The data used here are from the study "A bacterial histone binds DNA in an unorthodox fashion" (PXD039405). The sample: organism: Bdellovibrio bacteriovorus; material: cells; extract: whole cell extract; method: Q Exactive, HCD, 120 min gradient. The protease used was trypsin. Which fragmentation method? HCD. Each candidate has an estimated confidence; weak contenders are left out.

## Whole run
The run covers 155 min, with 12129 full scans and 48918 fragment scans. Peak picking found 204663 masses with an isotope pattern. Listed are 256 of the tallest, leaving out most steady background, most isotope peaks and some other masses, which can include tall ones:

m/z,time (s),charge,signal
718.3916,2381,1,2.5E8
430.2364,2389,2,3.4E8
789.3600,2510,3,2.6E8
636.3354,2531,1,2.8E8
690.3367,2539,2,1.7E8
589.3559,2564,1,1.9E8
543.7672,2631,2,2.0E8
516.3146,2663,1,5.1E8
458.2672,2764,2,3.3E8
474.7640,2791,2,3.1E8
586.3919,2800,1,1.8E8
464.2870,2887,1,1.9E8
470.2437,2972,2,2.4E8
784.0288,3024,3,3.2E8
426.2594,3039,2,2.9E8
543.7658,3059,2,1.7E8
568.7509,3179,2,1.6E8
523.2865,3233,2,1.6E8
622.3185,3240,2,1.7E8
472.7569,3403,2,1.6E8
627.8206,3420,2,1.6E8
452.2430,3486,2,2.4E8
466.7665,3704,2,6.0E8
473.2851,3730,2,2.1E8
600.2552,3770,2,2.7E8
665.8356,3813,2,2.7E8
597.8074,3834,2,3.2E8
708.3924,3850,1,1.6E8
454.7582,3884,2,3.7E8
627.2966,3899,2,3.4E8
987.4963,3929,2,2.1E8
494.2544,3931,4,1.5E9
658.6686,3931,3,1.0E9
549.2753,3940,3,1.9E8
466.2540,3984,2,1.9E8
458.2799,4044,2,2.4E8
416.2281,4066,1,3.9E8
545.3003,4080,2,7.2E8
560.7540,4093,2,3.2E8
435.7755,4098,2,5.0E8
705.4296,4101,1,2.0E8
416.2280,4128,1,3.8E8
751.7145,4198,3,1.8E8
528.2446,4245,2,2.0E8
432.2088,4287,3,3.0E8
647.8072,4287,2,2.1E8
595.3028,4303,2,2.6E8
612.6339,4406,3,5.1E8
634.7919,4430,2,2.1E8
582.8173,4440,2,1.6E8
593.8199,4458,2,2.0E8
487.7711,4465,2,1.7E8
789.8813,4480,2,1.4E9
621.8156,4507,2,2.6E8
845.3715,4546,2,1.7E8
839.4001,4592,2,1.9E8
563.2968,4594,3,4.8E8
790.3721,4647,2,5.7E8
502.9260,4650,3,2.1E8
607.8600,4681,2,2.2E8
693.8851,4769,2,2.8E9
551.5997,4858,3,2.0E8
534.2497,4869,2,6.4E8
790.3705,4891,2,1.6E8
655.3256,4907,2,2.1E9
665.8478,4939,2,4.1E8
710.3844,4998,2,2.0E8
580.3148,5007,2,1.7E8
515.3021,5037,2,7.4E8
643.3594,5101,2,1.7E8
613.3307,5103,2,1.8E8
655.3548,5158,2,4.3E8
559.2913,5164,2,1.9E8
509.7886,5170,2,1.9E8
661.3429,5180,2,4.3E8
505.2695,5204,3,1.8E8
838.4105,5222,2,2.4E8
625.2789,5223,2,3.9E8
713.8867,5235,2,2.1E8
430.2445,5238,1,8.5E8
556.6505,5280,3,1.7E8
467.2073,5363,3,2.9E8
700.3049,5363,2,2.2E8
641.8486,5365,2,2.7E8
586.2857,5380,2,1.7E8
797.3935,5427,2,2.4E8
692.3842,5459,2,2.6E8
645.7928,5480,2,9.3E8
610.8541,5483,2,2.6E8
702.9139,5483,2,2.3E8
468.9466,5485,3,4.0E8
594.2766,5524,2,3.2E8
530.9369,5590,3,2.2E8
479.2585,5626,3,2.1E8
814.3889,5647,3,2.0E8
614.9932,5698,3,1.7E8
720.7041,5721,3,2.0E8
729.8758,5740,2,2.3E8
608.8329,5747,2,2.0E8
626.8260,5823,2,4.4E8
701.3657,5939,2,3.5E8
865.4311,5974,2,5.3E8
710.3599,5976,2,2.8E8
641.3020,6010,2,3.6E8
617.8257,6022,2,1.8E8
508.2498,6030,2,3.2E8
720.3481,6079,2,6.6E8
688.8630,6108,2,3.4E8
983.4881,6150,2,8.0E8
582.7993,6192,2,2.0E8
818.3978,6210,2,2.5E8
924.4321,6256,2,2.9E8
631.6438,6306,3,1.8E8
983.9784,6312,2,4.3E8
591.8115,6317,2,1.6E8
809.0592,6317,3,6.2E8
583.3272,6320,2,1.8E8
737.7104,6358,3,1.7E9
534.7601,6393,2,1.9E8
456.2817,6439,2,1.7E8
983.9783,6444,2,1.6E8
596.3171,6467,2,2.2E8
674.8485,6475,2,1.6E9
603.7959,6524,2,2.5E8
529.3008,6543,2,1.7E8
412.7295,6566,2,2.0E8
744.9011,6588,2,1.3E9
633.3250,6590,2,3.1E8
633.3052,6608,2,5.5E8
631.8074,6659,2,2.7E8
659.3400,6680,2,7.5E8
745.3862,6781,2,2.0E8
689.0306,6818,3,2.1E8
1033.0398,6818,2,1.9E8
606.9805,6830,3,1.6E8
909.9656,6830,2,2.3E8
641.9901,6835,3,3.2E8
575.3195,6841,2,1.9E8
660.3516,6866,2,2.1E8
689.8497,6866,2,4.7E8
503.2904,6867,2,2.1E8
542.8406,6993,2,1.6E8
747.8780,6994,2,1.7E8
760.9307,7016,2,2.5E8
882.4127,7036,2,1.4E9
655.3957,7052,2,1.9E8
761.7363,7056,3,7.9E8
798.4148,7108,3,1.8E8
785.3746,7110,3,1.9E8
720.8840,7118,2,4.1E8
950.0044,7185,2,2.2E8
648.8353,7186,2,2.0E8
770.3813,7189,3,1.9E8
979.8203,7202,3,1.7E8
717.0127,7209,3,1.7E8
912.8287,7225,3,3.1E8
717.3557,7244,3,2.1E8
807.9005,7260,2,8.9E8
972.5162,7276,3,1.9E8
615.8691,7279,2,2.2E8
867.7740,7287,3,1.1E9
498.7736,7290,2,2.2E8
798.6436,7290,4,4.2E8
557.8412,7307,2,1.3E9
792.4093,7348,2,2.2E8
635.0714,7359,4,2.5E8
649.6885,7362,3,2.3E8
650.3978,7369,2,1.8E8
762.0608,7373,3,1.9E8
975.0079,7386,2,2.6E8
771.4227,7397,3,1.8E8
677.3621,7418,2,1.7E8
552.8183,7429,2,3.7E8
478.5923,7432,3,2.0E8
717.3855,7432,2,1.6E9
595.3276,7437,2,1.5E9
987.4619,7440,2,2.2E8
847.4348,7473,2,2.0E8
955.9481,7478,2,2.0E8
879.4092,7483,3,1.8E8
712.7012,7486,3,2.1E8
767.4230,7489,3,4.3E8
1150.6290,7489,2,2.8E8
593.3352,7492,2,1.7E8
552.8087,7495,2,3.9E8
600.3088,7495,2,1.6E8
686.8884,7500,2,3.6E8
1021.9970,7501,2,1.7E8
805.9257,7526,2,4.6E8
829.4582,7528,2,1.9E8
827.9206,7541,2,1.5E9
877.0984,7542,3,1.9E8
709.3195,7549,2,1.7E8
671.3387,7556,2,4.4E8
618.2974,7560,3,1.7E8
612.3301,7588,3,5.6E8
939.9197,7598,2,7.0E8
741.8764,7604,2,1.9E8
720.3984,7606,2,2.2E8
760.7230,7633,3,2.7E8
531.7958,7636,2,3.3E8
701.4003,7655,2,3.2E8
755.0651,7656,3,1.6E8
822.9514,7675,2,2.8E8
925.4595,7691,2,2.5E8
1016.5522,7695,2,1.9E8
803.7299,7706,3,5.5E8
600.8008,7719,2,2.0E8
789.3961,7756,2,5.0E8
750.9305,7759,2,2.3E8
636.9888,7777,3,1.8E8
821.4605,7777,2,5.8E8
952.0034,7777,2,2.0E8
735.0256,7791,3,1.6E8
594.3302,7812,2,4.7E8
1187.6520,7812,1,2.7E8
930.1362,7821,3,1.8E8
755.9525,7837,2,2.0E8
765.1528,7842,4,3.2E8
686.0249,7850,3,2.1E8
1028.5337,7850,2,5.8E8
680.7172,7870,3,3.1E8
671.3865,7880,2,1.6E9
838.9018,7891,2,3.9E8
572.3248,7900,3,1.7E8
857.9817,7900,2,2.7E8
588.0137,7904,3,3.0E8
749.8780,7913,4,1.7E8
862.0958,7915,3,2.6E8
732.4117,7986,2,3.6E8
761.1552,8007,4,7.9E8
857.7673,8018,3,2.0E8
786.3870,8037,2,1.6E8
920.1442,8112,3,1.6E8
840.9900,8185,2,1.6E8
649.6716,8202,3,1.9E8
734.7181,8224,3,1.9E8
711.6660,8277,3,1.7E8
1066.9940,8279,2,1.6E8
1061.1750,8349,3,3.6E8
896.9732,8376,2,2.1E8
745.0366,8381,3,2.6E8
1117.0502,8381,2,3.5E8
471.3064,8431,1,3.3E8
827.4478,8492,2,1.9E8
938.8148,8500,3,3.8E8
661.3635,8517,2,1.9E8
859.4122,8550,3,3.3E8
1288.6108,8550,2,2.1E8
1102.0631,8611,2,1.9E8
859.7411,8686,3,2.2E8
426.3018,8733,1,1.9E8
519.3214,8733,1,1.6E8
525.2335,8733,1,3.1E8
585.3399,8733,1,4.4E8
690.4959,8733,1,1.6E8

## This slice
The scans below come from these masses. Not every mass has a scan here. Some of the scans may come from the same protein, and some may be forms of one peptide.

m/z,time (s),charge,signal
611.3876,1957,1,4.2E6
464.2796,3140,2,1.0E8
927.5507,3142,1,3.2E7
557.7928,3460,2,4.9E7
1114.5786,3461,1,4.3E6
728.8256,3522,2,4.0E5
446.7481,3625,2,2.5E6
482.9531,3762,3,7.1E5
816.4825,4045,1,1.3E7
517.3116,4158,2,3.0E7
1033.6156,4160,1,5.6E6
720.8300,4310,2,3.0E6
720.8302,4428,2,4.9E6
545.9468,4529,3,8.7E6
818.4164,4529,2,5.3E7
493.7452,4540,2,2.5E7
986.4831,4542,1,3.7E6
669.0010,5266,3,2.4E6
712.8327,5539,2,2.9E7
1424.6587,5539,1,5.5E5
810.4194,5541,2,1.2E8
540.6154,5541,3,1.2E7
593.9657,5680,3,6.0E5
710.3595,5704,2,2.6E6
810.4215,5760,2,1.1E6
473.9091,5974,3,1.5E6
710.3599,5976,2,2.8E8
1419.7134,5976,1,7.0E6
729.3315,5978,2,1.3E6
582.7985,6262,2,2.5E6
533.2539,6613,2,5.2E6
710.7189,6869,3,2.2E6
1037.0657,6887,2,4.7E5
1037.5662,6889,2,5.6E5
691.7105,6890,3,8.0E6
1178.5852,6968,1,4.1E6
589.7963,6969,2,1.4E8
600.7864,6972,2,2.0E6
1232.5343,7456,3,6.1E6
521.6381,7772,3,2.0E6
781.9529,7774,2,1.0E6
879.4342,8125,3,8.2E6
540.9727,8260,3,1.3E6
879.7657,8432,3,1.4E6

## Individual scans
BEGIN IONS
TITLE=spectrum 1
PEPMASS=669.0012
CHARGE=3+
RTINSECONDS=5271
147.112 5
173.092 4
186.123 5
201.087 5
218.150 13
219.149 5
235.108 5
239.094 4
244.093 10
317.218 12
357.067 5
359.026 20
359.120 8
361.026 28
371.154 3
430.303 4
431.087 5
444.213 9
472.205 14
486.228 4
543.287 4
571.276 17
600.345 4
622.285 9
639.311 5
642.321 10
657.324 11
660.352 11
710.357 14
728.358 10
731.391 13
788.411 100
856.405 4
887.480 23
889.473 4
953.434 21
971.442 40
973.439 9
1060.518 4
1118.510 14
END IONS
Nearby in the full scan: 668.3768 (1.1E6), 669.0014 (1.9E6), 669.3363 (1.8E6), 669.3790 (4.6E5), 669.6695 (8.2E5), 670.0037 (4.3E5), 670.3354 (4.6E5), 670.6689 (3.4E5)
Assignments: 788.411 [y8]; 971.442 [b10]; 887.480 [y9]; 953.434 [b10-H2O]; 710.357 [y15^2]; 1118.510 [b11]; 731.391 [y7]; 218.150 [y2]; 317.218 [y3]; 660.352 [y6]; 657.324 [b6]; 244.093 [internal GAD]; 728.358 [b7]; 359.120 [internal GADD]; 147.112 [y1]; 639.311 [y13^2]; 201.087 [b2]; 173.092 [a2]; 486.228 [b10^2]; 856.405 [b9]; 430.303 [y4]
Match: EAEAK(+57.02)AAGADFVGADDLVAK (0.65)

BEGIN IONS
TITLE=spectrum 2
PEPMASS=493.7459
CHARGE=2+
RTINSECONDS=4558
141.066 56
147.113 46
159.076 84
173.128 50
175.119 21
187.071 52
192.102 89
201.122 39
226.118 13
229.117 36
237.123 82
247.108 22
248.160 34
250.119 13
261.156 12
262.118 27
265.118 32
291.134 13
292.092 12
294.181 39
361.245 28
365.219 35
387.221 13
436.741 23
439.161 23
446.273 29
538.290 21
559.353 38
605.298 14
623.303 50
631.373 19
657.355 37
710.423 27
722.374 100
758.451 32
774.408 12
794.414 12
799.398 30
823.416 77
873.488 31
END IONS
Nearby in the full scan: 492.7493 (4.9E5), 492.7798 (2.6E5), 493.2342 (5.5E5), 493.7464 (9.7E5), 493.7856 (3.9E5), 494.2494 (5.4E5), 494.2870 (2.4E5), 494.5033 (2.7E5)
Assignments: 722.374 [y6]; 237.123 [a2]; 823.416 [y7]; 623.303 [y5]; 147.113 [y1]; 294.181 [y2]; 365.219 [y3]; 265.118 [b2]; 247.108 [b2-H2O]; 605.298 [y5-H2O]
Match: YTVEEAFK (0.99)

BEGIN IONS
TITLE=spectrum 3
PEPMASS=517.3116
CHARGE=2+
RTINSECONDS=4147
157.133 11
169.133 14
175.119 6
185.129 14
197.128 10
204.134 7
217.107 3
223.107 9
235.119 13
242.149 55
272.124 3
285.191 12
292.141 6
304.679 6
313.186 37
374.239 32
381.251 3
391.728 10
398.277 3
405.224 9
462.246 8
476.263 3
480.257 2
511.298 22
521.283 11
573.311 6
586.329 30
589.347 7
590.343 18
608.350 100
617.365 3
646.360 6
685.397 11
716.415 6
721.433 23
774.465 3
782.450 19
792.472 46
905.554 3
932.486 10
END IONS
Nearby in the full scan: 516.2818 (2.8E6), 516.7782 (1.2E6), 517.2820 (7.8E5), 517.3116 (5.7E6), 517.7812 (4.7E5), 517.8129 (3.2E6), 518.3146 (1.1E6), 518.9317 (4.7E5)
Assignments: 608.350 [y6]; 242.149 [b3]; 792.472 [y8]; 313.186 [b4]; 374.239 [y4]; 721.433 [y7]; 511.298 [y5]; 185.129 [internal AI]; 235.119 [internal PH]; 285.191 [a4]; 157.133 [internal AI-CO]; 405.224 [internal LPHG]; 462.246 [internal PHGLG]; 204.134 [y2]; 304.679 [y6^2]; 292.141 [internal PHG]; 905.554 [y9]
Match: GAIALPHGLGK (0.99)

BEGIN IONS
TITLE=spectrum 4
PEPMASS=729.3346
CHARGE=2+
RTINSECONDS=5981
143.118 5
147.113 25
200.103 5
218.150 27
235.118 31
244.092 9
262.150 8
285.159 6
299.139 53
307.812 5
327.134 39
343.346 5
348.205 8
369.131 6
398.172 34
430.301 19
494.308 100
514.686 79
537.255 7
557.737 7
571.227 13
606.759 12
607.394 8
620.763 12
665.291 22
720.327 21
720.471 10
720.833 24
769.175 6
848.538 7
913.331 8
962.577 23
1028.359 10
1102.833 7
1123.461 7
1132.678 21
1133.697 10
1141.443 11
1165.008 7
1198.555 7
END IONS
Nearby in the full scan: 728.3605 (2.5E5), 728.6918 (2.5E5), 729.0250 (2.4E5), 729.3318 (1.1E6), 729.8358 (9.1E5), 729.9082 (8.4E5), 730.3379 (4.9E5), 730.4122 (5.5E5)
Assignments: 218.150 [y2]; 147.113 [y1]; 720.833 [precursor-H2O^2+i]; 720.327 [precursor-H2O^2]; 430.301 [y4]; 1141.443 [b12]; 1028.359 [b11]; 244.092 [internal GAD]; 913.331 [b10]; 200.103 [b3]
Match: AAGADFVGADDLVAK with a calcium ion in place of two protons (+37.947 Da) (unlocalised) (0.40)

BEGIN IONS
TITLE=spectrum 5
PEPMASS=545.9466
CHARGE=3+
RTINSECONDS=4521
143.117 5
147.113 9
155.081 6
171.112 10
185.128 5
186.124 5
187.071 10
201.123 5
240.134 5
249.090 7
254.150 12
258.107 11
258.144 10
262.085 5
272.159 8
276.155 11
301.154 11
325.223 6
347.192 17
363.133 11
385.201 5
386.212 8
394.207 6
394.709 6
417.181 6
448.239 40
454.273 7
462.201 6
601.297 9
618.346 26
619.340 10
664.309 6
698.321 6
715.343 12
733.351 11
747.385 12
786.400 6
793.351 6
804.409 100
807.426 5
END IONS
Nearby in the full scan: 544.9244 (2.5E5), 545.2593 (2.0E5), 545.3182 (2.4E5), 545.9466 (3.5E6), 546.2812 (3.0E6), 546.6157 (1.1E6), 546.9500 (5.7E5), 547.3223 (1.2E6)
Assignments: 804.409 [y8]; 448.239 [y4]; 618.346 [y6]; 347.192 [y3]; 715.343 [b7-H2O]; 254.150 [b3-H2O]; 747.385 [y7]; 733.351 [b7]; 276.155 [y2]; 363.133 [internal TM(+15.99)N]; 258.107 [internal GEA]; 258.144 [y2-H2O]; 187.071 [internal GE]; 171.112 [b2]; 147.113 [y1]; 601.297 [b6-H2O]; 272.159 [b3]; 249.090 [internal TM(+15.99)]; 786.400 [y8-H2O]; 462.201 [internal VTM(+15.99)N]; 143.117 [a2]; 262.085 [internal M(+15.99)N]; 201.123 [internal TV]
Match: IGTVTM(+15.99)NVGEAVTAEK (0.99)

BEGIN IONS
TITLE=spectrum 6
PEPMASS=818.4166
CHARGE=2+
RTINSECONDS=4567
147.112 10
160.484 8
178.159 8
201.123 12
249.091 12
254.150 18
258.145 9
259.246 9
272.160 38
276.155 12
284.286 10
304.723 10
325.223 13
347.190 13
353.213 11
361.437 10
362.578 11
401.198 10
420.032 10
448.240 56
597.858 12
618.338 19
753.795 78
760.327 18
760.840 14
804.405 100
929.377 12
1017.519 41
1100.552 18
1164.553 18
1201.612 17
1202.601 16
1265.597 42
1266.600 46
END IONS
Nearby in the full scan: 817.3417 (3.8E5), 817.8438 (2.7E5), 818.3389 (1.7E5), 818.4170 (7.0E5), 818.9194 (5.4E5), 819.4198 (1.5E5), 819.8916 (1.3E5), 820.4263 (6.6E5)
The same neutral mass as scan 5, at another charge. The peaks in common include that scan's b3, y1, y2, y3, y4, y6 and y8.
Assignments: 804.405 [y8]; 448.240 [y4]; 1266.600 [y12+i]; 1265.597 [y12]; 1017.519 [y10]; 272.160 [b3]; 618.338 [y6]; 1100.552 [y11-CH4SO]; 1164.553 [y11]; 254.150 [b3-H2O]; 347.190 [y3]; 249.091 [internal TM(+15.99)]; 276.155 [y2]; 201.123 [internal TV]; 353.213 [b4-H2O]; 147.112 [y1]; 401.198 [internal EAVT]; 258.145 [y2-H2O]
Match: IGTVTM(+15.99)NVGEAVTAEK (0.99)

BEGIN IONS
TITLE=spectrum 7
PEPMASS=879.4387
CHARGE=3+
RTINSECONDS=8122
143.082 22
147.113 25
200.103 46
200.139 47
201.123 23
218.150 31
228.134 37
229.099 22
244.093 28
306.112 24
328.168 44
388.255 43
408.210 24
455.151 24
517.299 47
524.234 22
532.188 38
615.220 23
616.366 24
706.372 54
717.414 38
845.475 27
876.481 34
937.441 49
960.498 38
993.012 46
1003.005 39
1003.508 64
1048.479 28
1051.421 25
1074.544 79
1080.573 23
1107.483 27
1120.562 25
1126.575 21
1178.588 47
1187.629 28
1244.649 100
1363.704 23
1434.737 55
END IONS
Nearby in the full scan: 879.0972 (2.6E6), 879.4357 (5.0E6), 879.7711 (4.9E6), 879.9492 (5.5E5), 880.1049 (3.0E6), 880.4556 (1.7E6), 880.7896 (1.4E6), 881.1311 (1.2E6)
Assignments: 1244.649 [y12]; 1074.544 [y10]; 200.139 [y2-H2O]; 517.299 [y5]; 388.255 [y4]; 717.414 [y7]; 532.188 [internal PGMMD]; 960.498 [y9]; 218.150 [y2]; 1187.629 [y11]; 845.475 [y8]; 147.113 [y1]; 1051.421 [b10]; 616.366 [y6]; 306.112 [b3]; 201.123 [y2-NH3]
Match: ASM(+15.99)PGMMDTILNLGLNDQTVEGLAK as its M+1 isotope (0.90)

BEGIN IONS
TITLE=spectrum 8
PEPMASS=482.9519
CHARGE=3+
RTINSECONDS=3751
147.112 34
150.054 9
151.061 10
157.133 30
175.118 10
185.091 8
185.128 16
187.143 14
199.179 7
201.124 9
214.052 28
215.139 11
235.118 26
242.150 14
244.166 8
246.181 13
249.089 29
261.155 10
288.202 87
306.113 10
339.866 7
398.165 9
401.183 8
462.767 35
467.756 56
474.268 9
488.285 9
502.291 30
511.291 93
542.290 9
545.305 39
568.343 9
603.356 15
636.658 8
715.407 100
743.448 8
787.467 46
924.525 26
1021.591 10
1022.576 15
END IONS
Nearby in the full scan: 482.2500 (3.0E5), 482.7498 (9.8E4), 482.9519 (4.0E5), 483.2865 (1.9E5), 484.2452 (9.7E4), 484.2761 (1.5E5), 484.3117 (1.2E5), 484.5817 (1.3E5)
Assignments: 511.291 [y9^2]; 787.467 [y7]; 462.767 [y8^2]; 147.112 [y1]; 502.291 [y9-H2O^2]; 924.525 [y8]; 603.356 [y11^2]; 242.150 [b3]; 246.181 [y2]
Match: GAIALPHGLGK(+57.02)EVK (0.35)

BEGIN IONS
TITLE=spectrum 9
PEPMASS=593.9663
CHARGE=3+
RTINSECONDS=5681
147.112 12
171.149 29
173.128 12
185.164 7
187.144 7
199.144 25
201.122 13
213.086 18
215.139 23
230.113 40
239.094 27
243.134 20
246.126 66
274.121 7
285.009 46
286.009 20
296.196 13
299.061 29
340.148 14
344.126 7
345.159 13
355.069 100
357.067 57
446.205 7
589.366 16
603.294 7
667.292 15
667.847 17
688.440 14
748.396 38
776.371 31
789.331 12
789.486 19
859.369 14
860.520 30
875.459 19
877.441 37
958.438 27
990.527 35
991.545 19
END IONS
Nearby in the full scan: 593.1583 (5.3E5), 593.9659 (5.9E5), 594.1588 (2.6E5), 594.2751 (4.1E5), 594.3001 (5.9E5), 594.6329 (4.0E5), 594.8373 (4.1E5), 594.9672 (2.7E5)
Assignments: 246.126 [a2]; 860.520 [y8]; 789.486 [y7]; 991.545 [y9]; 667.847 [y12^2]; 589.366 [y5]; 688.440 [y6]; 345.159 [b3]; 201.122 [y2-NH3]; 789.331 [b7]; 147.112 [y1]; 274.121 [b2]; 446.205 [b4]; 344.126 [internal PDM]
Match: C(+57.02)IATPDMMATVSK(+57.02)VAK (0.70)

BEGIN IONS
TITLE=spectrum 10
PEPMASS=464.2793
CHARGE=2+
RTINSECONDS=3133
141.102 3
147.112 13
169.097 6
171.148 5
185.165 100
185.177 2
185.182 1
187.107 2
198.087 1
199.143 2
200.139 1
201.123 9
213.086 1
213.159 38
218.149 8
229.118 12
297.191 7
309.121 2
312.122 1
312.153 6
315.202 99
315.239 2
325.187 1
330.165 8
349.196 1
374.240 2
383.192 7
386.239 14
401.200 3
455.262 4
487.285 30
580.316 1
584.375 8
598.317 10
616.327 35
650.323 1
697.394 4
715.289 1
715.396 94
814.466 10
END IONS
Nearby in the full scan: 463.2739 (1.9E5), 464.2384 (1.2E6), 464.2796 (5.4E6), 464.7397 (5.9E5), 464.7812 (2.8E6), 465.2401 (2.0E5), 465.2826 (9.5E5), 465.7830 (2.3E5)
Assignments: 185.165 [a2]; 315.202 [y3]; 715.396 [y7]; 213.159 [b2]; 616.327 [y6]; 487.285 [y5]; 386.239 [y4]; 147.112 [y1]; 229.118 [internal VE]; 814.466 [y8]; 598.317 [y6-H2O]; 201.123 [y2-NH3]; 218.149 [y2]; 330.165 [internal VET]; 297.191 [y3-H2O]; 312.153 [internal VET-H2O]; 169.097 [internal AP]; 171.148 [internal VV-CO]; 141.102 [internal AP-CO]; 401.200 [internal VETA]; 199.143 [internal VV]; 200.139 [y2-H2O]; 349.196 [y7-H2O^2]
Match: LVVETAPAK (0.99)

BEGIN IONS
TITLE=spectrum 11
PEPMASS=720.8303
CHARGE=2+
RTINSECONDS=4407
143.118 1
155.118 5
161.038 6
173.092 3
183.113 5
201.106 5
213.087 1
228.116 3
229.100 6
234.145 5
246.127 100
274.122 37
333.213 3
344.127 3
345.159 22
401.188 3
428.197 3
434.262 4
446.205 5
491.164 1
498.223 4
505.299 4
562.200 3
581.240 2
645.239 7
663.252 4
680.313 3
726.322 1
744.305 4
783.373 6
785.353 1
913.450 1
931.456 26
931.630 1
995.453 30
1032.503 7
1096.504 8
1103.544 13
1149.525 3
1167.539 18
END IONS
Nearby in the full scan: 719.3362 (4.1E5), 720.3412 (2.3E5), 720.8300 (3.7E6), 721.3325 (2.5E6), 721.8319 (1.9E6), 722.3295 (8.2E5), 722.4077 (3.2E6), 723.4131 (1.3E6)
Assignments: 246.127 [a2]; 274.122 [b2]; 995.453 [y9]; 931.456 [y9-CH4SO]; 345.159 [b3]; 1167.539 [y11]; 1103.544 [y11-CH4SO]; 1096.504 [y10]; 1032.503 [y10-CH4SO]; 783.373 [y7]; 234.145 [y2]; 446.205 [b4]; 505.299 [y5]; 434.262 [y4]; 663.252 [internal PDM(+15.99)MAT]; 562.200 [internal PDM(+15.99)MA]; 428.197 [b4-H2O]; 1149.525 [y11-H2O]; 173.092 [internal AT]; 333.213 [y3]; 491.164 [internal PDM(+15.99)M]; 213.087 [internal PD]
Match: C(+57.02)IATPDM(+15.99)MATVSK (0.55); else C(+57.02)IATPDMM(+15.99)ATVSK (0.45)
Positional isomers that this scan does not fully resolve.

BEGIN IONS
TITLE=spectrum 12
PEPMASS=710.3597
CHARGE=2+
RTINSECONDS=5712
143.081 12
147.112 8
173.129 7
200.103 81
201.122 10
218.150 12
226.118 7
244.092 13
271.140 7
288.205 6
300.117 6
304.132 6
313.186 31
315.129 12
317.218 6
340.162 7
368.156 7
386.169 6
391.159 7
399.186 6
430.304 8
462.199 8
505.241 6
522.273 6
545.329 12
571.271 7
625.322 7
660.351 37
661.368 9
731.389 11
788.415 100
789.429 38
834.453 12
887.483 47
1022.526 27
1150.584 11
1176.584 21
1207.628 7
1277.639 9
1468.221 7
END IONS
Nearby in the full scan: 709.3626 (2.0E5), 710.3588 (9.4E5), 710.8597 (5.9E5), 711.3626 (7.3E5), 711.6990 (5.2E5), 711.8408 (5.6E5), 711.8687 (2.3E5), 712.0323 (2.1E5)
Assignments: 788.415 [y8]; 200.103 [b3]; 887.483 [y9]; 660.351 [y6]; 244.092 [internal GAD]; 545.329 [y5]; 218.150 [y2]; 315.129 [internal AGAD]; 143.081 [b2]; 731.389 [y7]; 201.122 [y2-NH3]; 1277.639 [y13]; 147.112 [y1]; 430.304 [y4]; 271.140 [b4]; 391.159 [internal GADF]; 368.156 [b5-H2O]; 317.218 [y3]; 386.169 [b5]
Match: AAGADFVGADDLVAK (0.99)

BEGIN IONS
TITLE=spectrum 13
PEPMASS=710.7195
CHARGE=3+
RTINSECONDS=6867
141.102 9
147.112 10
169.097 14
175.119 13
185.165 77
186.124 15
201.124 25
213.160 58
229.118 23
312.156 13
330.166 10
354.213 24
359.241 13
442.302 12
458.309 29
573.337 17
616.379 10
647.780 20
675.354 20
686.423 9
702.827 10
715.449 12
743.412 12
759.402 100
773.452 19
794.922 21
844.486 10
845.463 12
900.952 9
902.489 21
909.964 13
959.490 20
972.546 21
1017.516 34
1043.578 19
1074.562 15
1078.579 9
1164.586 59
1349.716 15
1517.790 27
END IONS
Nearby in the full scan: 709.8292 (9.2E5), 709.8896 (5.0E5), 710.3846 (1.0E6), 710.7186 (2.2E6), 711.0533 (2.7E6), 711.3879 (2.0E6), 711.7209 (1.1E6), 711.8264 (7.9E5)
Against scan 10, this peptide measures about 1202.59 Da heavier. The peaks in common include that scan's b2. Moved by the same mass: that scan's y1 to 1349.716 (y11 here), y3 to 1517.790 (y13 here).
Assignments: 759.402 [y13^2]; 185.165 [a2]; 1164.586 [y10]; 213.160 [b2]; 1017.516 [y9]; 458.309 [y4]; 1517.790 [y13]; 201.124 [internal SI]; 354.213 [internal PAK(+57.02)]; 229.118 [internal VE]; 794.922 [y14^2]; 902.489 [y8]; 675.354 [y11^2]; 959.490 [y17^2]; 773.452 [y7]; 573.337 [y5]; 1349.716 [y11]; 169.097 [internal AP]; 909.964 [y16^2]; 175.119 [y1]; 312.156 [internal VET-H2O]; 359.241 [y3]; 330.166 [internal VET]; 141.102 [internal AP-CO]; 686.423 [y6]; 900.952 [y16-H2O^2]
Match: LVVETAPAK(+57.02)FDESIDVALR (0.90)

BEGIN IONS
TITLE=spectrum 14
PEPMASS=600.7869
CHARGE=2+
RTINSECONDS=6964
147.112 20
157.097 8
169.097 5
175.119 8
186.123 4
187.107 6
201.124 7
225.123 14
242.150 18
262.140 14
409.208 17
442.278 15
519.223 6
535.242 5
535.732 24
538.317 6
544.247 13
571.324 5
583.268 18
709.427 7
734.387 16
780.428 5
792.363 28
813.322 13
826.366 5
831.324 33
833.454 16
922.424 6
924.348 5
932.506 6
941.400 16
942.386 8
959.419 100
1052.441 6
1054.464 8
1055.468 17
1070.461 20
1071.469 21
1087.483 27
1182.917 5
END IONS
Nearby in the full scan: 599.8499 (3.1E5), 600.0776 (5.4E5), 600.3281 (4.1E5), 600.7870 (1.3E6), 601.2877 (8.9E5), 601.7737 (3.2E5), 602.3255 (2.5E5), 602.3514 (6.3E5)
Assignments: 959.419 [y8]; 792.363 [b7]; 1087.483 [y9]; 535.732 [y9-NH3^2]; 1071.469 [y9-NH3+i]; 1070.461 [y9-NH3]; 147.112 [y1]; 242.150 [b2]; 409.208 [y3]; 941.400 [y8-H2O]; 225.123 [b2-NH3]; 262.140 [y2]; 544.247 [y9^2]; 1054.464 [b9]; 942.386 [y8-NH3]; 922.424 [b8-NH3]; 535.242 [y9-H2O^2]
Match: IQGGWLDFDK with a sodium ion in place of a proton (+21.982 Da) (unlocalised) (0.90)

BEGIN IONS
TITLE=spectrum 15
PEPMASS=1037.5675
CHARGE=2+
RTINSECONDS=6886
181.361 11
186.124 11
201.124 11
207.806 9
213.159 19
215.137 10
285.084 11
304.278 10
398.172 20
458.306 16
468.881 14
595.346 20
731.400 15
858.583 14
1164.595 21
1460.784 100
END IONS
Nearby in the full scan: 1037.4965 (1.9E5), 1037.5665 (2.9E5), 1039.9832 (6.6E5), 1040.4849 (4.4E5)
Assignments: 1460.784 [y13]; 1164.595 [y10]; 595.346 [b6-H2O]; 213.159 [b2]; 458.306 [y4]; 201.124 [internal SI]
Match: LVVETAPAKFDESIDVALR as its M+1 isotope (0.60)

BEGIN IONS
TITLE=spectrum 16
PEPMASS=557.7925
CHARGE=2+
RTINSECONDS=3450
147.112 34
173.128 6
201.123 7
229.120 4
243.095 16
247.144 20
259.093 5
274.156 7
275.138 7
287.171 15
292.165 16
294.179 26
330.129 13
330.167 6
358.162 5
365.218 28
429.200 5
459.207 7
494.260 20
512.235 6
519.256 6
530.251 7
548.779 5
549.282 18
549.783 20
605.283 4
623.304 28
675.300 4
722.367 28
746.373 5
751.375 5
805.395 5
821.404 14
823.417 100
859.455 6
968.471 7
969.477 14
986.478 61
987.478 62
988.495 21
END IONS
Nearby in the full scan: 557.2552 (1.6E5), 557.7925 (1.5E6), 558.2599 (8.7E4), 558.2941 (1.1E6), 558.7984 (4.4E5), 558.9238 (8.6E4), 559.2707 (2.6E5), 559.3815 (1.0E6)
Against scan 2, the neutral mass is about 128.09 Da heavier. The peaks in common include scan 2's y1, y2, y3, y5, y6 and y7.
Assignments: 823.417 [y7]; 987.478 [y8+i]; 986.478 [y8]; 147.112 [y1]; 623.304 [y5]; 365.218 [y3]; 722.367 [y6]; 294.179 [y2]; 494.260 [y4]; 549.783 [precursor-NH3^2+i]; 549.282 [precursor-NH3^2]; 292.165 [b2]; 821.404 [b7]; 330.129 [internal EEA]; 274.156 [b2-H2O]; 968.471 [b8]; 459.207 [internal TVEE]; 201.123 [internal TV]; 275.138 [b2-NH3]; 173.128 [internal TV-CO]; 330.167 [internal TVE]; 358.162 [internal VEE]; 259.093 [internal EE]; 429.200 [internal VEEA]; 229.120 [internal VE]
Match: KYTVEEAFK (0.99)

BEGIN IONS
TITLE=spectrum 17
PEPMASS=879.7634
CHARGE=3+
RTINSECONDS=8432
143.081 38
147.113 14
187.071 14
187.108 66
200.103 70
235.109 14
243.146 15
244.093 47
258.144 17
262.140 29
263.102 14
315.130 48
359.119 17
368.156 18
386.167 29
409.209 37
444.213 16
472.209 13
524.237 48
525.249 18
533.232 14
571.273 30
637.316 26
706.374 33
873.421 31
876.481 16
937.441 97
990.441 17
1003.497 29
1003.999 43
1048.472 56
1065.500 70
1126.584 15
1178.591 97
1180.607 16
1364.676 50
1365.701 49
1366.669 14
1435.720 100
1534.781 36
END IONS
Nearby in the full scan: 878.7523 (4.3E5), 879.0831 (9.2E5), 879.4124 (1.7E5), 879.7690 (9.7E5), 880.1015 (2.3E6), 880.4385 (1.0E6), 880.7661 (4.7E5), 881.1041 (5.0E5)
Relative to scan 12, this peptide measures about 1217.56 Da heavier. The peaks in common include that scan's b2, b3, b5 and y1. Moved by the same mass: that scan's y2 to 1435.720 (y12 here), y3 to 1534.781 (y13 here).
Assignments: 1435.720 [y12]; 937.441 [y8]; 1178.591 [y10]; 200.103 [b3]; 1065.500 [y9]; 1048.472 [y9-NH3]; 1364.676 [y11]; 315.130 [internal AGAD]; 524.237 [y4]; 244.093 [internal GAD]; 1003.999 [y18^2+i]; 143.081 [b2]; 409.209 [y3]; 1534.781 [y13]; 1003.497 [y18^2]; 386.167 [b5]; 262.140 [y2]; 637.316 [y5]; 368.156 [b5-H2O]; 258.144 [internal AK(+58.01)]; 359.119 [internal GADD]; 147.113 [y1]; 235.109 [internal DF-CO]; 263.102 [internal DF]; 533.232 [b6]; 187.071 [internal AD]
Match: AAGADFVGADDLVAK(+58.01)IQGGWLDFDK (0.75)

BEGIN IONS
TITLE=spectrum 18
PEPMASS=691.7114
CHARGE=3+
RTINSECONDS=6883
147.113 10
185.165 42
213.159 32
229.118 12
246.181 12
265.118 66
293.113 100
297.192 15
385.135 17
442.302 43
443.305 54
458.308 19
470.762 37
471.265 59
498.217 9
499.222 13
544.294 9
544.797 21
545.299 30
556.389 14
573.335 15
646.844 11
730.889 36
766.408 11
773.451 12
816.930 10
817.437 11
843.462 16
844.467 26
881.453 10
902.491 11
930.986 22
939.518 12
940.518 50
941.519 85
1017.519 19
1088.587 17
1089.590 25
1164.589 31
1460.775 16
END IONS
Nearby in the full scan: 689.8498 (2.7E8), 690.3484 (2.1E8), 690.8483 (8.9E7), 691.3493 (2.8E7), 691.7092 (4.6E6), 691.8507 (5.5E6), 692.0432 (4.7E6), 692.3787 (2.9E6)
Compared with scan 13, the neutral mass is about 57.02 Da lighter. The peaks in common include scan 13's b2, y4, y5, y7, y8, y9 and y10. Shifted by that mass, divided by the ion's charge: that scan's y11^2 to 646.844, y13 to 1460.775, y13^2 to 730.889, y14^2 to 766.408, y16^2 to 881.453.
Assignments: 185.165 [a2]; 730.889 [y13^2]; 213.159 [b2]; 1164.589 [y10]; 930.986 [y17^2]; 1017.519 [y9]; 458.308 [y4]; 1460.775 [y13]; 297.192 [internal PAK]; 573.335 [y5]; 773.451 [y7]; 766.408 [y14^2]; 817.437 [y15^2+i]; 646.844 [y11^2]; 902.491 [y8]; 881.453 [y16^2]; 816.930 [y15^2]
Match: LVVETAPAKFDESIDVALR (0.99)

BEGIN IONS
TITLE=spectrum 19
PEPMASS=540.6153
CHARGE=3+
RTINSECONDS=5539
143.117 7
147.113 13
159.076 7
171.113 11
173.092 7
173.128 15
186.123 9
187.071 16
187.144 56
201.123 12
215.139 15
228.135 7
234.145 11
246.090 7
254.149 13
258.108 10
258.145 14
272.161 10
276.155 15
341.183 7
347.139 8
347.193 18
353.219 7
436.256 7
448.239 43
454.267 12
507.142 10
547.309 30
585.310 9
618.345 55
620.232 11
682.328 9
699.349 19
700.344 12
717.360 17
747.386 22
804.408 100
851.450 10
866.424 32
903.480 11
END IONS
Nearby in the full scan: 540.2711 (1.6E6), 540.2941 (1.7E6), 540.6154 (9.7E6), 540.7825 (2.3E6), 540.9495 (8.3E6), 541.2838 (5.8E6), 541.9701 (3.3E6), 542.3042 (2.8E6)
Against scan 5, this peptide measures about 15.99 Da lighter. The peaks in common include scan 5's b3, y1, y2, y3, y4, y6, y7 and y8. Shifted by that mass: scan 5's b7 to 717.360.
Assignments: 804.408 [y8]; 618.345 [y6]; 448.239 [y4]; 547.309 [y5]; 747.386 [y7]; 699.349 [b7-H2O]; 347.193 [y3]; 717.360 [b7]; 187.071 [internal GE]; 276.155 [y2]; 173.128 [internal TV-CO]; 258.145 [y2-H2O]; 147.113 [y1]; 254.149 [b3-H2O]; 201.123 [internal TV]; 454.267 [b5-H2O]; 171.113 [b2]; 903.480 [y9]; 258.108 [internal GEA]; 272.161 [b3]; 585.310 [b6-H2O]; 347.139 [internal TMN]; 159.076 [internal GT]; 246.090 [internal MN]; 143.117 [a2]; 353.219 [b4-H2O]; 173.092 [internal TA]
Match: IGTVTMNVGEAVTAEK (0.99)

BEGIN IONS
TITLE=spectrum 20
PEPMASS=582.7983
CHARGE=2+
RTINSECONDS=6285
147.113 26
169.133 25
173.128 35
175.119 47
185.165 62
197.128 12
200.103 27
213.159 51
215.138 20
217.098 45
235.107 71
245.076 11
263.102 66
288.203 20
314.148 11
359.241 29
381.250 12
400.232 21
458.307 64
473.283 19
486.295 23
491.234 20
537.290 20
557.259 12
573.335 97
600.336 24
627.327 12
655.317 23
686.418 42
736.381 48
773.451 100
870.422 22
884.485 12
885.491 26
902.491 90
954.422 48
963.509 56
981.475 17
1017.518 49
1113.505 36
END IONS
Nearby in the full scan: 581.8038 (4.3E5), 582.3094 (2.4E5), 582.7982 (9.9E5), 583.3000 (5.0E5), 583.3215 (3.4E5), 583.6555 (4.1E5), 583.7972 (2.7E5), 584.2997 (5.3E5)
Relative to scan 18, the neutral mass is about 908.53 Da lighter. The peaks in common include scan 18's y4, y5, y7, y8 and y9.
Assignments: 773.451 [y7]; 573.335 [y5]; 902.491 [y8]; 235.107 [a2]; 263.102 [b2]; 458.307 [y4]; 1017.518 [y9]; 175.119 [y1]; 686.418 [y6]; 359.241 [y3]; 288.203 [y2]; 884.485 [y8-H2O]; 245.076 [internal DE]
Match: FDESIDVALR (0.99)
Further peaks fit a co-eluting peptide: LVILPVDQGFEHGPAR/3 at m/z 583.32, with 213.159 [b2]; 400.232 [y4]; 537.290 [y5]; 870.422 [y8]; 1113.505 [y10]

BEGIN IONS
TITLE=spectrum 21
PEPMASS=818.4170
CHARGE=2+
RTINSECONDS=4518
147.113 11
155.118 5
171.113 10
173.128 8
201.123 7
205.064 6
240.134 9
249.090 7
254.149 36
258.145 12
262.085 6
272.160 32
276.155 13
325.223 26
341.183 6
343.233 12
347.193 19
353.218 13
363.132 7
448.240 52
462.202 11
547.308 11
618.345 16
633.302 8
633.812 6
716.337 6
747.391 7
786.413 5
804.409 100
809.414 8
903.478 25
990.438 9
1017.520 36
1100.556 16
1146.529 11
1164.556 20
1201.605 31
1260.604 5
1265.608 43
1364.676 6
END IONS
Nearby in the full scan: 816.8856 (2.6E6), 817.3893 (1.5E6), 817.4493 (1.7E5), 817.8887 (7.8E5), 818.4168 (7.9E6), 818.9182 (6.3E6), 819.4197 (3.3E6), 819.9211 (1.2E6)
The same precursor as scan 6. Recurring here: scan 6's y2, y3, y4, y6, y8, y10, y11 and y12.
Assignments: 804.409 [y8]; 448.240 [y4]; 1265.608 [y12]; 254.149 [b3-H2O]; 1017.520 [y10]; 272.160 [b3]; 1201.605 [y12-CH4SO]; 903.478 [y9]; 1164.556 [y11]; 347.193 [y3]; 618.345 [y6]; 1100.556 [y11-CH4SO]; 276.155 [y2]; 353.218 [b4-H2O]; 258.145 [y2-H2O]; 547.308 [y5]; 147.113 [y1]; 462.202 [internal VTM(+15.99)N]; 171.113 [b2]; 633.302 [y12^2]; 173.128 [internal TV-CO]; 809.414 [precursor-H2O^2]; 249.090 [internal TM(+15.99)]; 363.132 [internal TM(+15.99)N]; 747.391 [y7]; 201.123 [internal TV]; 262.085 [internal M(+15.99)N]; 1364.676 [y13]; 786.413 [precursor-CH4SO^2]
Match: IGTVTM(+15.99)NVGEAVTAEK (0.99)

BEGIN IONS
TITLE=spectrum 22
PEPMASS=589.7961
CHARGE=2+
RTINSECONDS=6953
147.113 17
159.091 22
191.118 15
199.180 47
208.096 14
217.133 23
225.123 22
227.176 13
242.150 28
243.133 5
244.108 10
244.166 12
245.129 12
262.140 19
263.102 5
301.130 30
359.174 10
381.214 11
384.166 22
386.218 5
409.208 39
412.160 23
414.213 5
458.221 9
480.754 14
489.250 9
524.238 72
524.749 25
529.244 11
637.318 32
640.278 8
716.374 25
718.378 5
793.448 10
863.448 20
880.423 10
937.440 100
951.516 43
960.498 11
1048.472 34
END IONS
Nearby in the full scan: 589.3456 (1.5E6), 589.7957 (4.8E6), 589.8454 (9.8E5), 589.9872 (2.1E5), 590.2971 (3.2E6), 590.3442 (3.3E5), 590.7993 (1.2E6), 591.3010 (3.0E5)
Compared with scan 14, the neutral mass is about 21.98 Da lighter. The peaks in common include scan 14's b2, y1, y2 and y3. Moved by the same mass: scan 14's y8 to 937.440.
Assignments: 937.440 [y8]; 524.238 [y4]; 409.208 [y3]; 1048.472 [y9-NH3]; 637.318 [y5]; 301.130 [internal GGW]; 242.150 [b2]; 225.123 [b2-NH3]; 159.091 [immonium W]; 262.140 [y2]; 147.113 [y1]; 244.108 [internal GW]; 880.423 [y7]; 414.213 [internal GGWL]; 263.102 [internal DF]
Match: IQGGWLDFDK (0.99)

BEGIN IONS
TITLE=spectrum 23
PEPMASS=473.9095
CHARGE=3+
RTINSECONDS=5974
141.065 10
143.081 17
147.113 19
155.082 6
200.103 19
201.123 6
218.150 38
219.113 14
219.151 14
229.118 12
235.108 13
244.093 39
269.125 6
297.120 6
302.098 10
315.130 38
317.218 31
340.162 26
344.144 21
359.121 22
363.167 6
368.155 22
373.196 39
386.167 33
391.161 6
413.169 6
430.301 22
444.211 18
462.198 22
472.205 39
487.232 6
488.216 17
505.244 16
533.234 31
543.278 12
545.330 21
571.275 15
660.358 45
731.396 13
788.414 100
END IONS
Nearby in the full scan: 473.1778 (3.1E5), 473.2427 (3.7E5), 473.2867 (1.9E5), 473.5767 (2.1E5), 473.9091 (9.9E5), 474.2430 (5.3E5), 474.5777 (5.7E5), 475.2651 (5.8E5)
The same neutral mass as scan 12, in a different charge state, but 4 min later. Shared peaks include that scan's y1, y2, y3, y4, y5, y6, y7 and y8.
Assignments: 788.414 [y8]; 660.358 [y6]; 244.093 [internal GAD]; 218.150 [y2]; 315.130 [internal AGAD]; 386.167 [b5]; 317.218 [y3]; 533.234 [b6]; 430.301 [y4]; 359.121 [internal GADD]; 368.155 [b5-H2O]; 545.330 [y5]; 344.144 [internal DDL]; 200.103 [b3]; 147.113 [y1]; 143.081 [b2]; 505.244 [a6]; 731.396 [y7]; 229.118 [internal DL]; 302.098 [internal ADD]; 201.123 [y2-NH3]; 391.161 [internal GADF]
Match: AAGADFVGADDLVAK (0.98)

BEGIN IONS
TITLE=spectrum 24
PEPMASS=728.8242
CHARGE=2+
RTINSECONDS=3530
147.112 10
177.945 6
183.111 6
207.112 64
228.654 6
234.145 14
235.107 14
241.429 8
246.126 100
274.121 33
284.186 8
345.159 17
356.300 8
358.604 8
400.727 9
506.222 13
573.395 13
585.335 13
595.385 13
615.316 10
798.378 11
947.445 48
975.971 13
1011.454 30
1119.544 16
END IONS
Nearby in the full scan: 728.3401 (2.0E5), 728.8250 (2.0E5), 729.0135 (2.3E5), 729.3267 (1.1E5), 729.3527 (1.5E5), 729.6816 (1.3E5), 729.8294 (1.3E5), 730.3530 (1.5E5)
Assignments: 246.126 [a2]; 947.445 [y9-CH4SO]; 274.121 [b2]; 1011.454 [y9]; 345.159 [b3]; 234.145 [y2]; 506.222 [y9^2]; 147.112 [y1]
Match: C(+57.02)IATPDM(+15.99)M(+15.99)ATVSK (0.90)

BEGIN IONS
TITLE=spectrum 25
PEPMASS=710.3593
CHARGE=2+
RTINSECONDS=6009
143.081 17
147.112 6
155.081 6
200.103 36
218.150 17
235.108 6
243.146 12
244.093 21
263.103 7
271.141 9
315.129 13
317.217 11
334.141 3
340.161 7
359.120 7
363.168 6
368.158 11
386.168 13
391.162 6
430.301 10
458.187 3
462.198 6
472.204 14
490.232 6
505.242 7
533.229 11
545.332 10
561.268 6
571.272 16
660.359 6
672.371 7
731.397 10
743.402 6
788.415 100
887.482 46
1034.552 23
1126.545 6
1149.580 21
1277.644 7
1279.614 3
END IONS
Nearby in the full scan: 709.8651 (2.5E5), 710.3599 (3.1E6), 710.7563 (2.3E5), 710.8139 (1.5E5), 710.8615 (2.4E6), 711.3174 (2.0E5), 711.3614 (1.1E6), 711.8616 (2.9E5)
Same precursor as scan 12, but 5 min later. The peaks in common include that scan's y3, y4, y5, y6, y7, y8, y9 and y13.
Assignments: 788.415 [y8]; 887.482 [y9]; 200.103 [b3]; 1034.552 [y10]; 1149.580 [y11]; 244.093 [internal GAD]; 143.081 [b2]; 218.150 [y2]; 315.129 [internal AGAD]; 386.168 [b5]; 243.146 [a4]; 317.217 [y3]; 533.229 [b6]; 368.158 [b5-H2O]; 545.332 [y5]; 731.397 [y7]; 430.301 [y4]; 271.141 [b4]; 359.120 [internal GADD]; 1277.644 [y13]; 263.103 [internal DF]; 505.242 [a6]; 660.359 [y6]; 147.112 [y1]; 235.108 [internal DF-CO]; 391.162 [internal GADF]; 334.141 [internal ADF]
Match: AAGADFVGADDLVAK (0.99)

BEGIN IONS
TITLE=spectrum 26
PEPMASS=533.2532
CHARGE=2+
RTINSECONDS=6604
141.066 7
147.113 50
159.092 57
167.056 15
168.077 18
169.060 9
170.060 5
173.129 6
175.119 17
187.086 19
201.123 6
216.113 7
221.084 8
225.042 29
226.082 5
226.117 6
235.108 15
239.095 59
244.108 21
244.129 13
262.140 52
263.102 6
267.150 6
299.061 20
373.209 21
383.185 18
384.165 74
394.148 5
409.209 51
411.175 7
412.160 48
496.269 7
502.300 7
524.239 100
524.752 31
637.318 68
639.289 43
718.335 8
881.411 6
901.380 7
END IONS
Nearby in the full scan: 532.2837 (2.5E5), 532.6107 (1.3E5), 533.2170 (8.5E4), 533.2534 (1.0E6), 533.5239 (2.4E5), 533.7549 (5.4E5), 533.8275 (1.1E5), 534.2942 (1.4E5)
Against scan 22, this peptide measures about 113.09 Da lighter. The peaks in common include scan 22's y1, y2, y3, y4 and y5.
Assignments: 524.239 [y4]; 637.318 [y5]; 159.092 [immonium W]; 262.140 [y2]; 409.209 [y3]; 147.113 [y1]; 412.160 [b4-NH3]; 639.289 [b6-H2O]; 244.108 [internal GW]; 168.077 [b2-H2O]; 235.108 [internal DF-CO]; 244.129 [y2-H2O]; 169.060 [b2-NH3]; 411.175 [b4-H2O]; 216.113 [internal GW-CO]; 901.380 [b8-H2O]; 263.102 [internal DF]; 226.082 [b3-NH3]
Match: QGGWLDFDK (0.99)

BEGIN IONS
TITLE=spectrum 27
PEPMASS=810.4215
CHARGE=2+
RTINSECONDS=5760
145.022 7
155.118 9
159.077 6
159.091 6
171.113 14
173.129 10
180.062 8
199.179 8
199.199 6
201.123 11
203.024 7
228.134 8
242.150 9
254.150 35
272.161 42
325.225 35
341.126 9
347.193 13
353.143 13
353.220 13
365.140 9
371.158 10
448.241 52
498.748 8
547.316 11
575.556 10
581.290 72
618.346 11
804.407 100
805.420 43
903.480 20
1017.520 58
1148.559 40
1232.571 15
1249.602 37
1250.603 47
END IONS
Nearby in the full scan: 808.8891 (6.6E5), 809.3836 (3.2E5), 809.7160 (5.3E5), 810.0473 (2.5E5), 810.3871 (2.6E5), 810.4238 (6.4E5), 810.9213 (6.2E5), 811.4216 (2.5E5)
The same neutral mass as scan 19, at another charge, but 4 min later. The peaks in common include scan 19's b2, b3, y3, y4, y5, y6, y8 and y9.
Assignments: 804.407 [y8]; 1017.520 [y10]; 448.241 [y4]; 1250.603 [y12+i]; 272.161 [b3]; 1148.559 [y11]; 1249.602 [y12]; 254.150 [b3-H2O]; 903.480 [y9]; 1232.571 [y12-NH3]; 171.113 [b2]; 347.193 [y3]; 353.220 [b4-H2O]; 547.316 [y5]; 201.123 [internal TV]; 618.346 [y6]; 173.129 [internal TV-CO]; 159.077 [internal GT]
Match: IGTVTMNVGEAVTAEK (0.99)

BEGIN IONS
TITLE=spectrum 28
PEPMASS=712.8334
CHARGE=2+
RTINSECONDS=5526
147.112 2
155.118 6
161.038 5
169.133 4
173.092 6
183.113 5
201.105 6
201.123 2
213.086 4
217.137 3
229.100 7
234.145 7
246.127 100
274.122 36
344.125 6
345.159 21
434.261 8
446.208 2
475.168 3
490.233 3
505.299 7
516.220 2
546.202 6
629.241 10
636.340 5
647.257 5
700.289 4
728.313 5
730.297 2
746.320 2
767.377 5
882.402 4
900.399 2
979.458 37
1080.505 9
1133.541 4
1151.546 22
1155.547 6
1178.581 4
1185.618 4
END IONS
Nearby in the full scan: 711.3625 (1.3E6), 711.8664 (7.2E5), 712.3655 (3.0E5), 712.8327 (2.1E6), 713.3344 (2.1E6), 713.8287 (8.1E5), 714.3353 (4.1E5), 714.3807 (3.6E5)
Relative to scan 24, the neutral mass is about 31.98 Da lighter. Shared peaks include scan 24's b2, b3, y1 and y2. Shifted by that mass, divided by the ion's charge: that scan's y9 to 979.458, y9^2 to 490.233.
Assignments: 246.127 [a2]; 979.458 [y9]; 274.122 [b2]; 1151.546 [y11]; 345.159 [b3]; 1080.505 [y10]; 434.261 [y4]; 505.299 [y5]; 234.145 [y2]; 546.202 [internal PDMMA]; 344.125 [internal PDM]; 173.092 [internal AT]; 767.377 [y7]; 647.257 [internal PDMMAT]; 636.340 [y6]; 183.113 [internal TV-H2O]; 882.402 [y8]; 1133.541 [y11-H2O]; 213.086 [internal PD]; 475.168 [internal PDMM]; 490.233 [y9^2]; 147.112 [y1]; 446.208 [b4]; 201.123 [internal TV]
Match: C(+57.02)IATPDMMATVSK (0.99)

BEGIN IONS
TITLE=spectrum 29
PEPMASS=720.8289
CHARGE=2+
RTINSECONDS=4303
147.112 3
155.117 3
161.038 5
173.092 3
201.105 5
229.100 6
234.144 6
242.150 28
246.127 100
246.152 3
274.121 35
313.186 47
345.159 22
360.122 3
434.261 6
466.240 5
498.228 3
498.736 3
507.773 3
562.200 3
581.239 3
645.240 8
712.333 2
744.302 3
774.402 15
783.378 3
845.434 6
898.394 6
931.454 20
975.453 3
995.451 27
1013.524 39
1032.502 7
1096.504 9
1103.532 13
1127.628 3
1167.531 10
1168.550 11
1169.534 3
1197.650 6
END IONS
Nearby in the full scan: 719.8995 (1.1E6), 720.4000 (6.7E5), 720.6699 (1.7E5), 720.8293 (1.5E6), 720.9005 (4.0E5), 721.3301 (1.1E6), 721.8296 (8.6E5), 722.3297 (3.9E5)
Relative to scan 24, this peptide measures about 15.99 Da lighter. Shared peaks include that scan's b2, b3, y1 and y2. Shifted by that mass, divided by the ion's charge: that scan's y9 to 995.451, y9^2 to 498.228.
Assignments: 246.127 [a2]; 274.121 [b2]; 995.451 [y9]; 345.159 [b3]; 931.454 [y9-CH4SO]; 1103.532 [y11-CH4SO]; 1167.531 [y11]; 1096.504 [y10]; 1032.502 [y10-CH4SO]; 898.394 [y8]; 434.261 [y4]; 234.144 [y2]; 562.200 [internal PDM(+15.99)MA]; 147.112 [y1]; 360.122 [internal PDM(+15.99)]; 498.228 [y9^2]; 783.378 [y7]; 173.092 [internal AT]
Match: C(+57.02)IATPDM(+15.99)MATVSK (0.50); else C(+57.02)IATPDMM(+15.99)ATVSK (0.45)
Positional isomers that this scan does not fully resolve.
Further peaks fit a co-eluting peptide: LQALPAAPTTAQEK/2 at m/z 719.90, with 242.150 [b2]; 313.186 [b3]; 774.402 [y7]; 845.434 [y8]; 1013.524 [y10]; 1197.650 [y12]

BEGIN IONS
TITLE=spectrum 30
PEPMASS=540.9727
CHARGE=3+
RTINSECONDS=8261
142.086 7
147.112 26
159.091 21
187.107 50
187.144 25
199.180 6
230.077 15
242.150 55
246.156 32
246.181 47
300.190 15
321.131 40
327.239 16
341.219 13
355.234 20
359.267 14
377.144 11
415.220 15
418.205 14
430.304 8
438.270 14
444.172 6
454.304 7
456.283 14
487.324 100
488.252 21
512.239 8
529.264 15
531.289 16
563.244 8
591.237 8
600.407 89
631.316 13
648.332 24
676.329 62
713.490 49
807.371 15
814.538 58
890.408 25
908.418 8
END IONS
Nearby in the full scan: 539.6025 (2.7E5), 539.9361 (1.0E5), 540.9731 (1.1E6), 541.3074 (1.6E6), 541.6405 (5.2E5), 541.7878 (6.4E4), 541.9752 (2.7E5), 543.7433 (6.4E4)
Assignments: 487.324 [y5]; 600.407 [y6]; 676.329 [b5]; 814.538 [y8]; 242.150 [internal LGA]; 713.490 [y7]; 246.181 [y2]; 147.112 [y1]; 890.408 [b7-H2O]; 648.332 [a5]; 355.234 [internal LLGA]; 807.371 [b6]; 415.220 [b3]; 529.264 [b4]; 230.077 [internal DN]; 300.190 [b2]; 359.267 [y3]; 341.219 [internal GAIV]; 377.144 [internal DNF]; 512.239 [b4-NH3]; 908.418 [b7]; 430.304 [y4]; 563.244 [internal K(+58.01)DNF]; 142.086 [b2-NH3^2]
Match: LK(+58.01)DNFMTLLGAIVK (0.70)

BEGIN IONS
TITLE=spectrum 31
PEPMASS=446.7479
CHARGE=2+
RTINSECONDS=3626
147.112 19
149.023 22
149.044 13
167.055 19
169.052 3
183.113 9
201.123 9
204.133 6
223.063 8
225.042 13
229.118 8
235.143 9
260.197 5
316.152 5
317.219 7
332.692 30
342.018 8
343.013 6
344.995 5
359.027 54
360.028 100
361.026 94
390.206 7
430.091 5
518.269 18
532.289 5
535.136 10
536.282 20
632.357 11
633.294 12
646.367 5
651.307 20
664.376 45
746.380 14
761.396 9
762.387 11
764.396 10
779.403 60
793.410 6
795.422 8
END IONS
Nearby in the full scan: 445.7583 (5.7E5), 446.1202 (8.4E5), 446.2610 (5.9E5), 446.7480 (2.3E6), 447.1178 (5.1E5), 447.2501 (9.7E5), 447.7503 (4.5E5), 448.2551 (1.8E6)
Assignments: 779.403 [y6]; 664.376 [y5]; 332.692 [y5^2]; 147.112 [y1]; 518.269 [internal DFRV]; 746.380 [b6]; 201.123 [a2]; 761.396 [y6-H2O]; 229.118 [b2]; 390.206 [y6^2]; 532.289 [b4]; 646.367 [y5-H2O]
Match: LDFRVDK (0.98)

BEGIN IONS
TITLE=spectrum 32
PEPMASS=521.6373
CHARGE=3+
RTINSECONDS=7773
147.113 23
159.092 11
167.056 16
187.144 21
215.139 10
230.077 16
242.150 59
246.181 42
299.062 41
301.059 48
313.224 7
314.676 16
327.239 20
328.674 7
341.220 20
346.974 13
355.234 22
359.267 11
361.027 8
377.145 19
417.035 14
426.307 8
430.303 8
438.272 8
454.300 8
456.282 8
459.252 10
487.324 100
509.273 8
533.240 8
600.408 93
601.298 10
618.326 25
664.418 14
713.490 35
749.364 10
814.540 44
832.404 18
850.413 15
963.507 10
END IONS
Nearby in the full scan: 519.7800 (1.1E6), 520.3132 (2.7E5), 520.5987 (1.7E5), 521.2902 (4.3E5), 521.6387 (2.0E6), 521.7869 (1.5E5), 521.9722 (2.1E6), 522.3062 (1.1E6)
Assignments: 487.324 [y5]; 600.408 [y6]; 242.150 [internal LGA]; 814.540 [y8]; 246.181 [y2]; 713.490 [y7]; 618.326 [b5]; 147.113 [y1]; 355.234 [internal LLGA]; 187.144 [internal TL-CO]; 341.220 [internal GAIV]; 377.145 [internal DNF]; 832.404 [b7-H2O]; 230.077 [internal DN]; 850.413 [b7]; 359.267 [y3]; 215.139 [internal TL]; 749.364 [b6]; 601.298 [b5-NH3]; 430.303 [y4]
Match: LKDNFMTLLGAIVK (0.99)

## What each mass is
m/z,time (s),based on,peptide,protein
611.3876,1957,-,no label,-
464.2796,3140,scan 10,LVVETAPAK,rplA
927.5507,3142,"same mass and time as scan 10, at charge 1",LVVETAPAK,rplA
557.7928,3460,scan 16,KYTVEEAFK,rplA
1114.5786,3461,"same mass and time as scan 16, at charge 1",KYTVEEAFK,rplA
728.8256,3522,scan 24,C(+57.02)IATPDM(+15.99)M(+15.99)ATVSK,rplA
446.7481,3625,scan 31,LDFRVDK,rplA
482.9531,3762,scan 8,GAIALPHGLGK(+57.02)EVK (only a guess),"rplA, if the peptide is right"
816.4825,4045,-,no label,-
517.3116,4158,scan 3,GAIALPHGLGK,rplA
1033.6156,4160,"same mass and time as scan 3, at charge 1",GAIALPHGLGK,rplA
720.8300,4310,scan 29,C(+57.02)IATPDM(+15.99)MATVSK (site uncertain),rplA
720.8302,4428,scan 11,C(+57.02)IATPDM(+15.99)MATVSK (site uncertain),rplA
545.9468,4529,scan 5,IGTVTM(+15.99)NVGEAVTAEK,rplA
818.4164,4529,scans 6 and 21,IGTVTM(+15.99)NVGEAVTAEK,rplA
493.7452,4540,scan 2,YTVEEAFK,rplA
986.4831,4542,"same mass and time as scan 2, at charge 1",YTVEEAFK,rplA
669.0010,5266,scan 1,EAEAK(+57.02)AAGADFVGADDLVAK (uncertain),"rplA, if the peptide is right"
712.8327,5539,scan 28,C(+57.02)IATPDMMATVSK,rplA
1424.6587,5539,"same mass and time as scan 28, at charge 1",C(+57.02)IATPDMMATVSK,rplA
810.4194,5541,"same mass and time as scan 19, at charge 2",IGTVTMNVGEAVTAEK,rplA
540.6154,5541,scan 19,IGTVTMNVGEAVTAEK,rplA
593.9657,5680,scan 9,C(+57.02)IATPDMMATVSK(+57.02)VAK (uncertain),"rplA, if the peptide is right"
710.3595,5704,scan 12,AAGADFVGADDLVAK,rplA
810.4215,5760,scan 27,IGTVTMNVGEAVTAEK,rplA
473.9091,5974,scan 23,AAGADFVGADDLVAK,rplA
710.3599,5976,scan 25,AAGADFVGADDLVAK,rplA
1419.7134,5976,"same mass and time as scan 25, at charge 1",AAGADFVGADDLVAK,rplA
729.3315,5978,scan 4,"AAGADFVGADDLVAK and a calcium ion in place of two protons (+37.947 Da), position not fixed by the fragments (only a guess)","rplA, if the peptide is right"
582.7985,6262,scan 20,FDESIDVALR,rplA
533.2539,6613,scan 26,QGGWLDFDK,rplA
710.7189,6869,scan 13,LVVETAPAK(+57.02)FDESIDVALR,rplA
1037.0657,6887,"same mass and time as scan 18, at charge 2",LVVETAPAKFDESIDVALR,rplA
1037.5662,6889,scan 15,LVVETAPAKFDESIDVALR as its M+1 isotope (uncertain),"rplA, if the peptide is right"
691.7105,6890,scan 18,LVVETAPAKFDESIDVALR,rplA
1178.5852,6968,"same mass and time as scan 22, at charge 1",IQGGWLDFDK,rplA
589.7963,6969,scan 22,IQGGWLDFDK,rplA
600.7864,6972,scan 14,"IQGGWLDFDK and a sodium ion in place of a proton (+21.982 Da), position not fixed by the fragments",rplA
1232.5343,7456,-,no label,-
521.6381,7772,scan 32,LKDNFMTLLGAIVK,rplA
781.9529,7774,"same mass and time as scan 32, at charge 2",LKDNFMTLLGAIVK,rplA
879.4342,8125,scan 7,ASM(+15.99)PGMMDTILNLGLNDQTVEGLAK as its M+1 isotope,ppdK
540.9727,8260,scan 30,LK(+58.01)DNFMTLLGAIVK (uncertain),"rplA, if the peptide is right"
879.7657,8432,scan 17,AAGADFVGADDLVAK(+58.01)IQGGWLDFDK (uncertain),"rplA, if the peptide is right"

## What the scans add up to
- Scans 2, 3, 5, 6, 10, 11, 12, 13, 14, 16, 18, 19, 20, 21, 22, 23, 24, 25, 26, 27, 28, 29, 31 and 32: 13 peptides of Large ribosomal subunit protein uL1 (rplA, Q6MJ04). These scans cover residues 18-45, 59-69, 87-124, 140-155, 159-165 and 183-196 of its 234 residues. Scans 1, 4, 8, 9, 15, 17 and 30 may belong here too.